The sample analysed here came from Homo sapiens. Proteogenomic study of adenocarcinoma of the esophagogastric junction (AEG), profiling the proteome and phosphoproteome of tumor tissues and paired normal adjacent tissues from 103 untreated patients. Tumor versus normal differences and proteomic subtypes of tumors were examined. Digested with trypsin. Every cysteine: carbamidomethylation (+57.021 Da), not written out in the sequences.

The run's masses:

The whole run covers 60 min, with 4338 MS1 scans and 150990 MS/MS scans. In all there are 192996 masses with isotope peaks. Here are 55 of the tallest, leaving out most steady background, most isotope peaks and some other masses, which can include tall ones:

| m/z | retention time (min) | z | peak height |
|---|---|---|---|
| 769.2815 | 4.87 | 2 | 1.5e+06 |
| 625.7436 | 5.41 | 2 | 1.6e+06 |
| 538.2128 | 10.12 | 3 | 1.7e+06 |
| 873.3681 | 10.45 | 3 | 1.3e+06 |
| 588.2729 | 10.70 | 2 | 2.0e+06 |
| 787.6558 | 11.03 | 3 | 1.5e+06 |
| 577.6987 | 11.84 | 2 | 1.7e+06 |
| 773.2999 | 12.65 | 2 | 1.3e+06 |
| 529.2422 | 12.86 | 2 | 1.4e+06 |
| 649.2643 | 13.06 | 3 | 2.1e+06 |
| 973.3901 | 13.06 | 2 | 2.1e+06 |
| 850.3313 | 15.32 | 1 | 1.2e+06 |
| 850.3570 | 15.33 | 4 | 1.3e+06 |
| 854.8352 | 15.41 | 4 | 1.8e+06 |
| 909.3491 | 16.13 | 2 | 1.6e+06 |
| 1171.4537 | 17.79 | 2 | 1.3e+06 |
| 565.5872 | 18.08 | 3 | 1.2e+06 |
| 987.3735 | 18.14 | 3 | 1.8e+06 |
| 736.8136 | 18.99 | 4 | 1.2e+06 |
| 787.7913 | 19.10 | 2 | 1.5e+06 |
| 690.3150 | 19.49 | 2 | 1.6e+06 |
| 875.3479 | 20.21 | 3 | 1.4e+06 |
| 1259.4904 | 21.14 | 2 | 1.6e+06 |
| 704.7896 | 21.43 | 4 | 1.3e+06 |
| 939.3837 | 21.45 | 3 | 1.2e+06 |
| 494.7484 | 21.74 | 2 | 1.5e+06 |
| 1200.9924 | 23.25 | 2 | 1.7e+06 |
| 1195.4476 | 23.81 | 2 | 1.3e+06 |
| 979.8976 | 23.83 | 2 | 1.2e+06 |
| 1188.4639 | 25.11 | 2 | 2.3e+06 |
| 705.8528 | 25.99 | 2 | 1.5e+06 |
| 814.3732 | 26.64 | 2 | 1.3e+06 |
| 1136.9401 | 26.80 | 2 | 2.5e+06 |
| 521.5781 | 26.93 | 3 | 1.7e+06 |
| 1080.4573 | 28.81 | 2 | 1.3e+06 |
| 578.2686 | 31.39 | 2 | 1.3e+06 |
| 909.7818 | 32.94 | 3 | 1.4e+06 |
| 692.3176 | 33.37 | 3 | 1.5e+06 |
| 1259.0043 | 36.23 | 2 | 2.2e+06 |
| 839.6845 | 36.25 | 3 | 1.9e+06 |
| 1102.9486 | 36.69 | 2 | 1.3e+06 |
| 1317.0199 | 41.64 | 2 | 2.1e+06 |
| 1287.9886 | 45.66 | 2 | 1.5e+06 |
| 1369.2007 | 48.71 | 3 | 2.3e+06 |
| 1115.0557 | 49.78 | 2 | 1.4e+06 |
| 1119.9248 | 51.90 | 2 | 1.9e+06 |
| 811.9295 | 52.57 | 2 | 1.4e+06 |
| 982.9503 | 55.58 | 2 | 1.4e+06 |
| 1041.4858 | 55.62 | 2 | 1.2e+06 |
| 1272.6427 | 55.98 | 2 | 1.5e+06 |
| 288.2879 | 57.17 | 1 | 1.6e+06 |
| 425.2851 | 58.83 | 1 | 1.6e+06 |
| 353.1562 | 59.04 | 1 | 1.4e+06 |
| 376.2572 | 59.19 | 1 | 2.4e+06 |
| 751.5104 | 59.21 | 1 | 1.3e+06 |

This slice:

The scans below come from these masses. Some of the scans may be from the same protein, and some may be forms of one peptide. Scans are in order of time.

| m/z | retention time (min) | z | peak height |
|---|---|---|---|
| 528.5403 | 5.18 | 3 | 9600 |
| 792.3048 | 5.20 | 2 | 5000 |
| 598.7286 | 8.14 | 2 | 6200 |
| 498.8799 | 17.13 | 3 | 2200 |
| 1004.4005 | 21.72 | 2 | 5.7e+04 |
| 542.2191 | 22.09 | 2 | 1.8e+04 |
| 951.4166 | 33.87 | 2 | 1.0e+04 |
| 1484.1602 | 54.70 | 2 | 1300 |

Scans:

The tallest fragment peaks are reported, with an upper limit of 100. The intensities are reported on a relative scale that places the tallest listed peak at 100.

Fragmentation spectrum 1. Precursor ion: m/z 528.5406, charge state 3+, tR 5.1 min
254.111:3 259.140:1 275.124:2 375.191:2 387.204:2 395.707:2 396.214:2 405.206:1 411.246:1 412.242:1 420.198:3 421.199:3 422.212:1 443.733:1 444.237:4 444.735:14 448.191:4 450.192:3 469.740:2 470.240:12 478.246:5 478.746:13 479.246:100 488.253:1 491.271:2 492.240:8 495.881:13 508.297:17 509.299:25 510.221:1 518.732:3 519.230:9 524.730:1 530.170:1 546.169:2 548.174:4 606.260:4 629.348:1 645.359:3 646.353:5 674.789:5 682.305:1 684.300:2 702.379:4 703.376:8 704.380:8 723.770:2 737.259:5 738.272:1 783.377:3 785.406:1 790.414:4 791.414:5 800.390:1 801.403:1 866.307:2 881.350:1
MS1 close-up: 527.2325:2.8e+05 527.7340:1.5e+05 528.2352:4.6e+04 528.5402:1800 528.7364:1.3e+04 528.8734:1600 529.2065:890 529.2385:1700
Best match: HHYDS(ph)DEKSETR (0.90)
Source protein: ATP-dependent RNA helicase DDX50 (DDX50, Q9BQ39)
Explained peaks:
259.140: y2-NH3
275.124: b2
375.191: y6++
387.204: y3-H2O
405.206: y3
492.240: y4
495.881: parent-H3PO4+++
524.730: y9-H3PO4++
606.260: y10-H3PO4++
674.789: y11-H3PO4++
723.770: y11++
737.259: b6-H3PO4
866.307: b7-H3PO4

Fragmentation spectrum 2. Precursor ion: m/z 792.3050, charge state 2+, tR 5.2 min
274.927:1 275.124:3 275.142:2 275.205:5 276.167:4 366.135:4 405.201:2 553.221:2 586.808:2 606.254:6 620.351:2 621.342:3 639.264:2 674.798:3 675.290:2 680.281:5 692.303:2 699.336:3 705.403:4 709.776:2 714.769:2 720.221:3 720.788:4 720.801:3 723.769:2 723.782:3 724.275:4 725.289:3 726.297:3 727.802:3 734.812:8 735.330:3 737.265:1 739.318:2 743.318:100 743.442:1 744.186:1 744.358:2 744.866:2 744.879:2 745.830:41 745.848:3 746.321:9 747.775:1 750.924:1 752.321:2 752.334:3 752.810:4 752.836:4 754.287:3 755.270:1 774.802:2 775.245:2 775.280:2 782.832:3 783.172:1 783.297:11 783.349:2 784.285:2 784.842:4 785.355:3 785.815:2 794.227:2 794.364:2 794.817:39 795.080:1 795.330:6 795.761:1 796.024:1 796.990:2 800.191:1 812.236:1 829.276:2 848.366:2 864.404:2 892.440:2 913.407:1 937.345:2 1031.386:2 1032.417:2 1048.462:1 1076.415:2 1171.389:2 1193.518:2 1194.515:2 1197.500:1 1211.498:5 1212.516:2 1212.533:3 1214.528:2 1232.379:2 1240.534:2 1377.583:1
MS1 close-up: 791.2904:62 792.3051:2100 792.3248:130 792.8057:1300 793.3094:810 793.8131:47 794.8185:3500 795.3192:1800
Best match: HHYDS(ph)DEKSETR (0.95)
Source protein: ATP-dependent RNA helicase DDX50 (DDX50, Q9BQ39)
Explained peaks:
275.124: b2
276.167: y2
553.221: b4
606.254: y10-H3PO4++
674.798: y11-H3PO4++
714.769: y11-H2O++
720.221: b5
723.782: y11++
737.265: b6-H3PO4
743.318: parent-H3PO4++
783.297: parent-H2O++
864.404: y7
1031.386: y8
1048.462: y9-H3PO4
1211.498: y10-H3PO4

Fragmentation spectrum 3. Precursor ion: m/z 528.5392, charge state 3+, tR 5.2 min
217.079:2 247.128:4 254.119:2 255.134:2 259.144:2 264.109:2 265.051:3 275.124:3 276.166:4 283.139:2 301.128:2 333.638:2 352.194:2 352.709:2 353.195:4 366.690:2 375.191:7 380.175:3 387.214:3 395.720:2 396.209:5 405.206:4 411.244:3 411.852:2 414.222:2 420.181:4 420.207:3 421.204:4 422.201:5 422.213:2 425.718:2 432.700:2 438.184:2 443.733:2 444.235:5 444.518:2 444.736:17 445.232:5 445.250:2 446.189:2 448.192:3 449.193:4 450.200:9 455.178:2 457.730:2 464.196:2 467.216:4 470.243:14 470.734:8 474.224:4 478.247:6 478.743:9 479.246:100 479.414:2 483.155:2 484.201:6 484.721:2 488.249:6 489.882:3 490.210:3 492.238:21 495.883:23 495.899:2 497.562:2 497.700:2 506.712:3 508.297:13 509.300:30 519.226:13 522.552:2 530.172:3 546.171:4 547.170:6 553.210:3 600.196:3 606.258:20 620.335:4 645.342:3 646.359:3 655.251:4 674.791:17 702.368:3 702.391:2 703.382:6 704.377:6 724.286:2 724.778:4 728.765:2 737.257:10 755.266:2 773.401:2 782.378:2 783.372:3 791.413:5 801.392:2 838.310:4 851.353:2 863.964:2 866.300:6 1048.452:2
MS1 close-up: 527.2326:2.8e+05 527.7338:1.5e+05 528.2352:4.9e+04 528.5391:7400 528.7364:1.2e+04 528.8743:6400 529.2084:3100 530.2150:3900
Same neutral mass as scan 2, in a different charge state and at about the same time. Recurring here: that scan's b2, b4 and y2.
Best match: HHYDS(ph)DEKSETR (0.99)
Source protein: ATP-dependent RNA helicase DDX50 (DDX50, Q9BQ39)
Explained peaks:
247.128: a2
259.144: y2-NH3
275.124: b2
276.166: y2
375.191: y6++
405.206: y3
420.181: b3-H2O
432.700: y7++
438.184: b3
467.216: y8-H3PO4++
474.224: y4-H2O
492.238: y4
495.883: parent-H3PO4+++
497.700: b8-H3PO4++
553.210: b4
606.258: y10-H3PO4++
620.335: y5
655.251: y10++
674.791: y11-H3PO4++
737.257: b6-H3PO4
866.300: b7-H3PO4
1048.452: y9-H3PO4

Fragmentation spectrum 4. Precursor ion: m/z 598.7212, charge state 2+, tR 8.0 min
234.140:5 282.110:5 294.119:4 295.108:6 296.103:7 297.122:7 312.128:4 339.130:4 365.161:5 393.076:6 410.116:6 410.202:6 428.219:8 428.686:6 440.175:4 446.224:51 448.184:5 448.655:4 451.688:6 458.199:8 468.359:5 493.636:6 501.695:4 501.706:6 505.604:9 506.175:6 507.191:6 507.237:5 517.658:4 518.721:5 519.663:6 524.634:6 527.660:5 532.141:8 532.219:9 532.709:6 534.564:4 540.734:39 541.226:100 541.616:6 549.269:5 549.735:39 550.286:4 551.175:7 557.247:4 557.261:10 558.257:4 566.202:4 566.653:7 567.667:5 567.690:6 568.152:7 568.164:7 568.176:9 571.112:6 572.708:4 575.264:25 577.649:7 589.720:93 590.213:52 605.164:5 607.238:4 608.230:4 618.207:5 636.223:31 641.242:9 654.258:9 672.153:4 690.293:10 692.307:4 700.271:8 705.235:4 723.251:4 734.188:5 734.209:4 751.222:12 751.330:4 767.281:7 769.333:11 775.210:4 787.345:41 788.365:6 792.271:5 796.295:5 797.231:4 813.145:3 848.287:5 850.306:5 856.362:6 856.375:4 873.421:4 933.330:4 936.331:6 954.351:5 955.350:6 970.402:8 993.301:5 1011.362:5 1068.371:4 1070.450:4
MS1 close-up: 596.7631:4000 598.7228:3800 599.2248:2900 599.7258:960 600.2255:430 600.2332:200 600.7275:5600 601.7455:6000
Best match: QGGS(ph)PDEPDSK (0.99)
Source protein: A-kinase anchor protein 8-like (AKAP8L, Q9ULX6)
Explained peaks:
312.128: b4-H3PO4
393.076: b4-NH3
428.219: y4-H2O
428.686: y8-H3PO4++
446.224: y4
549.735: parent-H3PO4++
557.261: y5-H2O
575.264: y5
589.720: parent-H2O++
590.213: parent-NH3++
605.164: b6-NH3
641.242: int. PDEPDS
690.293: y6
734.209: b7-NH3
751.222: b7
769.333: y7-H2O
787.345: y7
848.287: b8
856.362: y8-H3PO4
936.331: y8-H2O
954.351: y8
970.402: y10-H3PO4
1011.362: y9
1068.371: y10

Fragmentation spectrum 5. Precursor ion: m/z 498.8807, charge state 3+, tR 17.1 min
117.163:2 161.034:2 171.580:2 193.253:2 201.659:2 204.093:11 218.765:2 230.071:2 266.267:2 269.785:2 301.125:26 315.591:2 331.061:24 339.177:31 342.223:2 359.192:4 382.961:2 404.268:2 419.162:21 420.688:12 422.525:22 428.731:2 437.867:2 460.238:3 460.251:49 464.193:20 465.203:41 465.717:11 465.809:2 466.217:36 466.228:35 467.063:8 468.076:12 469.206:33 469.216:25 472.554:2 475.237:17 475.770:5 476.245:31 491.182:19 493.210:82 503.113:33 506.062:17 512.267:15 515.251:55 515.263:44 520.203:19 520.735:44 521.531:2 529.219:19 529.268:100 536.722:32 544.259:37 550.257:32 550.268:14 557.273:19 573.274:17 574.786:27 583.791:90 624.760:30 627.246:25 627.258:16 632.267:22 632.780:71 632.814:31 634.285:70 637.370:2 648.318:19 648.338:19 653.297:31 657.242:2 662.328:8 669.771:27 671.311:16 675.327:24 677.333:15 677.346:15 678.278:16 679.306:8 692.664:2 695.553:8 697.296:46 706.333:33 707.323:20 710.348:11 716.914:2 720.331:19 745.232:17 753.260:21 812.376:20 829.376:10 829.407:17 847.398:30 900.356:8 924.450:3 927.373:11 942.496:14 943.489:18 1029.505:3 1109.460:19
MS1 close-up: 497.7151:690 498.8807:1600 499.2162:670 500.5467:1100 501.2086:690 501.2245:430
Best match: TEHSLHYS(ph)PTSR (0.98)
Source protein: Breast cancer type 2 susceptibility protein (BRCA2, P51587)
Explained peaks:
460.251: y4
464.193: y7++
465.203: y11+++
466.228: parent-H3PO4+++
469.216: b8-H3PO4++
493.210: parent-NH3+++
515.263: y9-H3PO4++
520.735: y8++
529.268: y5-H3PO4
550.257: b5-H2O
583.791: y10-H3PO4++
627.246: y5
632.780: y10++
648.318: y11-H3PO4++
697.296: y11++
829.407: y7-H3PO4
927.373: y7
942.496: y8-H3PO4
1029.505: y9-H3PO4
1109.460: y9-H2O

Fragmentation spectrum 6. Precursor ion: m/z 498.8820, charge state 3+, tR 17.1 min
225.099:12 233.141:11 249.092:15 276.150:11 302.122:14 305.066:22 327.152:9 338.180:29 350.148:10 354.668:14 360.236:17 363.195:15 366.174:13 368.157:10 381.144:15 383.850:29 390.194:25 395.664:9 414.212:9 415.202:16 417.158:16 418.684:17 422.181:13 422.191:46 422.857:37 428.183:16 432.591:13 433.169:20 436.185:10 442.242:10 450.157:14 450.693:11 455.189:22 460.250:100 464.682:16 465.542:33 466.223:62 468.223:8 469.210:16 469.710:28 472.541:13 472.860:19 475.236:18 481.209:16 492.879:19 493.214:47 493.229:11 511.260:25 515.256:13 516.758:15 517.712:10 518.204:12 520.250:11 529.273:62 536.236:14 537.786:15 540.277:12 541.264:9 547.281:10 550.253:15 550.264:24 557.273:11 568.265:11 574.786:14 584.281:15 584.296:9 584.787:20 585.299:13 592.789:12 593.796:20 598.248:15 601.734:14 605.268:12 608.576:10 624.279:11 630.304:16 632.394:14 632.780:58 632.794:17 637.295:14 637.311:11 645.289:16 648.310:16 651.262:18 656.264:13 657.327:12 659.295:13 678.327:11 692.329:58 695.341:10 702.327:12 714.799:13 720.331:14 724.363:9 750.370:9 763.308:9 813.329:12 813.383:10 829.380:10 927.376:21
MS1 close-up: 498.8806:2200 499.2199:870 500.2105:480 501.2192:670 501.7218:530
The same precursor as scan 5 and at about the same time. Recurring here: scan 5's y4, y7 and y10++.
Best match: TEHSLHYS(ph)PTSR (0.99)
Source protein: Breast cancer type 2 susceptibility protein (BRCA2, P51587)
Explained peaks:
350.148: b3-H2O
363.195: y3
368.157: b3
395.664: y6++
414.212: int. LHY
415.202: y7-H3PO4++
422.191: y10+++
442.242: y4-H2O
455.189: b4
460.250: y4
466.223: parent-H3PO4+++
469.210: b8-H3PO4++
492.879: parent-H2O+++
493.214: parent-NH3+++
515.256: y9-H3PO4++
518.204: b8++
529.273: y5-H3PO4
540.277: a5
550.264: b5-H2O
568.265: b5
632.780: y10++
648.310: y11-H3PO4++
692.329: y6-H3PO4
829.380: y7-H3PO4
927.376: y7

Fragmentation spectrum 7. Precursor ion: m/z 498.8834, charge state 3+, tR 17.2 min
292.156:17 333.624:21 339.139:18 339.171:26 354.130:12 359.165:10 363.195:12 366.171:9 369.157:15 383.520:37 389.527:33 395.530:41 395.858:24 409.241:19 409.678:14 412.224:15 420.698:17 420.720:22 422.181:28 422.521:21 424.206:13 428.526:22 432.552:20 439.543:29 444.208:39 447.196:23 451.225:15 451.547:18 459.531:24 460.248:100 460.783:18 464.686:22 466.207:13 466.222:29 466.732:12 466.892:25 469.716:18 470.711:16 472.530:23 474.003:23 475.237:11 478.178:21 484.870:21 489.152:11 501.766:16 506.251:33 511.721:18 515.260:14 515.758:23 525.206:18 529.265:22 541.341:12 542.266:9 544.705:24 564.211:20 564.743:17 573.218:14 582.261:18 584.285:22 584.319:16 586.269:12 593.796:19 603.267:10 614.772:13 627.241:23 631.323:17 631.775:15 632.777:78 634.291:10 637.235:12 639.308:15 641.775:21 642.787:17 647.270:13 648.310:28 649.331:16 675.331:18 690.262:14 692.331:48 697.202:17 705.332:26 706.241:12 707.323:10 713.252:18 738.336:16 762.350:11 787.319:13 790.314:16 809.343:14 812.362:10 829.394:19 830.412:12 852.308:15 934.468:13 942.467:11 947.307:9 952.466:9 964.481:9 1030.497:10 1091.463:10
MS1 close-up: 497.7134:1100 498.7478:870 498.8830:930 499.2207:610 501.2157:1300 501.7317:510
The same precursor as scan 6 and at about the same time. Recurring here: that scan's y3, y4 and y10++.
Best match: TEHSLHYS(ph)PTSR (0.99)
Source protein: Breast cancer type 2 susceptibility protein (BRCA2, P51587)
Explained peaks:
363.195: y3
460.248: y4
466.222: parent-H3PO4+++
475.237: int. HSLH
511.721: y8-H2O++
515.260: y9-H3PO4++
529.265: y5-H3PO4
627.241: y5
632.777: y10++
648.310: y11-H3PO4++
692.331: y6-H3PO4
705.332: b6
790.314: y6
829.394: y7-H3PO4
942.467: y8-H3PO4

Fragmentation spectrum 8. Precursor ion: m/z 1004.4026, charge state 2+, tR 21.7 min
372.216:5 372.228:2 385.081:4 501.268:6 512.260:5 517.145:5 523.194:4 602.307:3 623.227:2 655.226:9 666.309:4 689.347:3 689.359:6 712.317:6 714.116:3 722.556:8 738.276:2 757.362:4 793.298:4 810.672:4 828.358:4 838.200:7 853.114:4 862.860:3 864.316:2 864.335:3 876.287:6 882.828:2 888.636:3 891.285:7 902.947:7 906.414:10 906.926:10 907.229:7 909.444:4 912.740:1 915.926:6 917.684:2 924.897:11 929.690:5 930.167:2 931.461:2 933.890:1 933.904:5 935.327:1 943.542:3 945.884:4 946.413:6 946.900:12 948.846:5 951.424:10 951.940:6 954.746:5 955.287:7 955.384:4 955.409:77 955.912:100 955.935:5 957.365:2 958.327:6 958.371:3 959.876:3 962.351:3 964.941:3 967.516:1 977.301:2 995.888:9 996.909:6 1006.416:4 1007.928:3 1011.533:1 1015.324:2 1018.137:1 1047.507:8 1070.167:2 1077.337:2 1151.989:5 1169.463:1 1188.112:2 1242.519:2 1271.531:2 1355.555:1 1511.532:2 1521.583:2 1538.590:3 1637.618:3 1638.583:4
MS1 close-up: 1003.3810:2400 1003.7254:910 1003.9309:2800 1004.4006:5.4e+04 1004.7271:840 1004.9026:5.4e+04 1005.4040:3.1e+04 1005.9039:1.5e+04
Best match: S(ph)RPTSEGS(ph)DIESTEPQK (0.65); alternatively SRPTS(ph)EGS(ph)DIESTEPQK (0.10); alternatively SRPT(ph)SEGS(ph)DIESTEPQK (0.05)
Source protein: La-related protein 7 (LARP7, Q4G0J3)
Explained peaks (first sequence):
372.228: y3
501.268: y4
602.307: y5
689.347: y6
738.276: b6
864.316: b8-H3PO4
931.461: y8
955.409: parent-H3PO4++
955.912: parent-H3PO4++ iso1
995.888: parent-NH3++
1077.337: b9
1538.590: b14-H3PO4

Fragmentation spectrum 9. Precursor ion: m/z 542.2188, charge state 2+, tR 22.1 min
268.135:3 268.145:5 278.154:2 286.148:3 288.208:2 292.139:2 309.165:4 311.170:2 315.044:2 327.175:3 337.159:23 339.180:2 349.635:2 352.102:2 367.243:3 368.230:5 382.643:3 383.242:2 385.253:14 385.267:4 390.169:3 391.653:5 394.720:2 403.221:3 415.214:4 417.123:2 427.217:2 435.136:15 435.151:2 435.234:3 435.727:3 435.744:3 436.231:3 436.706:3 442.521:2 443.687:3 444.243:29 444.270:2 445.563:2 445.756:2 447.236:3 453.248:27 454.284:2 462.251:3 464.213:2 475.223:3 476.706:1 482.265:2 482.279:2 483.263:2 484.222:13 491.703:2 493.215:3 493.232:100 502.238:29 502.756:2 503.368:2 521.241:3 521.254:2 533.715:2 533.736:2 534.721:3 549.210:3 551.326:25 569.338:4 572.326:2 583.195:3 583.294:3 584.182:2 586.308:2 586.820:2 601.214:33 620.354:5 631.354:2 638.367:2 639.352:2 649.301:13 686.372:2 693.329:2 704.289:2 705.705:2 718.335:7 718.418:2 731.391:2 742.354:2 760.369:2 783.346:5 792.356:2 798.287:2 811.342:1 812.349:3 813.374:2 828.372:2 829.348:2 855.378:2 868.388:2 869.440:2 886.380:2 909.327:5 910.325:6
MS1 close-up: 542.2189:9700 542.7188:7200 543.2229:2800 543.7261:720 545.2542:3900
Best match: unknown

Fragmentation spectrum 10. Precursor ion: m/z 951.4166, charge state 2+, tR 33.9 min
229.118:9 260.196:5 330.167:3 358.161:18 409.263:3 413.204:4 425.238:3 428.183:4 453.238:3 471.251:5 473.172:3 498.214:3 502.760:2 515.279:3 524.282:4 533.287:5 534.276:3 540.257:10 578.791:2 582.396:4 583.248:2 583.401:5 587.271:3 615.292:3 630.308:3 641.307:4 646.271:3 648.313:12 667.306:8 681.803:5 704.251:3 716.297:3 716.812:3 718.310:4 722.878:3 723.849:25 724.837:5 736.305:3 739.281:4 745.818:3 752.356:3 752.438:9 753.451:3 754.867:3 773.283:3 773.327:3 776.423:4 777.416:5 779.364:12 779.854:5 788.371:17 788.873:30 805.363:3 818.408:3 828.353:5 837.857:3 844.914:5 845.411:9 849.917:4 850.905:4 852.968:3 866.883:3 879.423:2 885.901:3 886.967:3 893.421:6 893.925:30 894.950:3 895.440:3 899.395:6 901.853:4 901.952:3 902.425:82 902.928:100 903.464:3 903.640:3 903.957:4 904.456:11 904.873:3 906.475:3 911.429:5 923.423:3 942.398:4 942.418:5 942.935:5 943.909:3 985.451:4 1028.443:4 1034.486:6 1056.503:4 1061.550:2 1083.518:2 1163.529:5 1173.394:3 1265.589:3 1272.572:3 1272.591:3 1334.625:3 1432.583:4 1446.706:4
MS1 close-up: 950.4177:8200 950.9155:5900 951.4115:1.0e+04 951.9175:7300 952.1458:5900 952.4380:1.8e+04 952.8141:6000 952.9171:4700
Best match: DIEIS(ph)TEEEKDTGDLK (0.85); alternatively DIEIST(ph)EEEKDTGDLK (0.10)
Source protein: La-related protein 7 (LARP7, Q4G0J3)
Explained peaks (first sequence):
229.118: b2
260.196: y2
330.167: a3
358.161: b3
453.238: y8++
471.251: b4
515.279: y5-H2O
533.287: y5
540.257: b5-H3PO4
630.308: y6-H2O
641.307: b6-H3PO4
648.313: y6
667.306: y12-H3PO4++
716.297: y12++
723.849: y13-H3PO4++
739.281: b6
776.423: y7
788.371: y14-H3PO4++
788.873: y14-H3PO4++ iso1
828.353: y14-H2O++
844.914: y15-H3PO4++
845.411: y15-H3PO4++ iso1
899.395: b8-H3PO4
902.425: parent-H3PO4++
902.928: parent-H3PO4++ iso1
942.418: parent-H2O++
1028.443: b9-H3PO4
1034.486: y9
1163.529: y10
1446.706: y13-H3PO4

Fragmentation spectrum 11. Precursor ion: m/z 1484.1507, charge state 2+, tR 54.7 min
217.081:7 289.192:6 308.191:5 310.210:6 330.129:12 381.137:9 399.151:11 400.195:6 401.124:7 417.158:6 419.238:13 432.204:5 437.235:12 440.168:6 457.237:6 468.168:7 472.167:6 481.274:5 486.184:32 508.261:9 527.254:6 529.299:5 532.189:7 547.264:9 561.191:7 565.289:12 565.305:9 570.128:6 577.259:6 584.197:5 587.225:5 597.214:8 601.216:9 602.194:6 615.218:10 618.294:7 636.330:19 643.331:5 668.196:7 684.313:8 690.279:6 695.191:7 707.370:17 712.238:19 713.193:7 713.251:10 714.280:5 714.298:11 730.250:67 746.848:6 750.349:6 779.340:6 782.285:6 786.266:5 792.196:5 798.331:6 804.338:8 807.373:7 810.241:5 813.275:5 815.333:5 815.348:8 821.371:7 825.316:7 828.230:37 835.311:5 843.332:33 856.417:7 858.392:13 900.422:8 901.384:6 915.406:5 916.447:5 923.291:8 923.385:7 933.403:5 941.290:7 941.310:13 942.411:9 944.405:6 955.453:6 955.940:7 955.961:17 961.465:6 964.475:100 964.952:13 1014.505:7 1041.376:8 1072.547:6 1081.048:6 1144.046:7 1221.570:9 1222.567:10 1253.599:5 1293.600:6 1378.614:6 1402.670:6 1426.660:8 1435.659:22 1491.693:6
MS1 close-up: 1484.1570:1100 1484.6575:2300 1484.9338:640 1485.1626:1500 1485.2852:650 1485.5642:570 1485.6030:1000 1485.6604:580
Best match: (ac)-SEASS(ph)EDLVPPLEAGAAPYREEEEAAK (0.65); alternatively (ac)-SEAS(ph)SEDLVPPLEAGAAPYREEEEAAK (0.20)
Source protein: Tumor necrosis factor alpha-induced protein 2 (TNFAIP2, Q03169)
Explained peaks (first sequence):
289.192: y3
310.210: int. LVP
330.129: b3
399.151: b4-H2O
417.158: b4
437.235: int. PPLE
486.184: b5-H3PO4
547.264: y5
615.218: b6-H3PO4
695.191: b6-H2O
713.193: b6
730.250: b7-H3PO4
828.230: b7
843.332: b8-H3PO4
923.291: b8-H2O
941.310: b8
942.411: b9-H3PO4
955.453: y18-H2O++
955.961: y18-NH3++
961.465: y8
964.475: y18++
1221.570: y10
1222.567: y10 iso1
1378.614: b13-H3PO4
1402.670: y13-H2O
1491.693: y14

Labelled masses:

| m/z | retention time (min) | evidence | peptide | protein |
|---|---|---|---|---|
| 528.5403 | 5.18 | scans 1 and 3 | HHYDS(ph)DEKSETR | DDX50 |
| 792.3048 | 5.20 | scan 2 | HHYDS(ph)DEKSETR | DDX50 |
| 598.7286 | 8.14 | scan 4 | QGGS(ph)PDEPDSK | AKAP8L |
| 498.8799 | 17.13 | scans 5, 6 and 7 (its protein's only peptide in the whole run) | TEHSLHYS(ph)PTSR | BRCA2 (rests on one peptide) |
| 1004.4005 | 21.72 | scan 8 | S(ph)RPTSEGS(ph)DIESTEPQK (site uncertain) | LARP7 |
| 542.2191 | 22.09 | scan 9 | unknown | - |
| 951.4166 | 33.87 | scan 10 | DIEIS(ph)TEEEKDTGDLK (site uncertain) | LARP7 |
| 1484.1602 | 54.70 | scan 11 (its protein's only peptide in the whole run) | (ac)-SEASS(ph)EDLVPPLEAGAAPYREEEEAAK (site uncertain) | TNFAIP2 (rests on one peptide) |

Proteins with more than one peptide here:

- Scans 8 and 10: 2 peptides of La-related protein 7 (LARP7, Q4G0J3). These scans cover residues 254-270 and 333-348 of its 582 residues.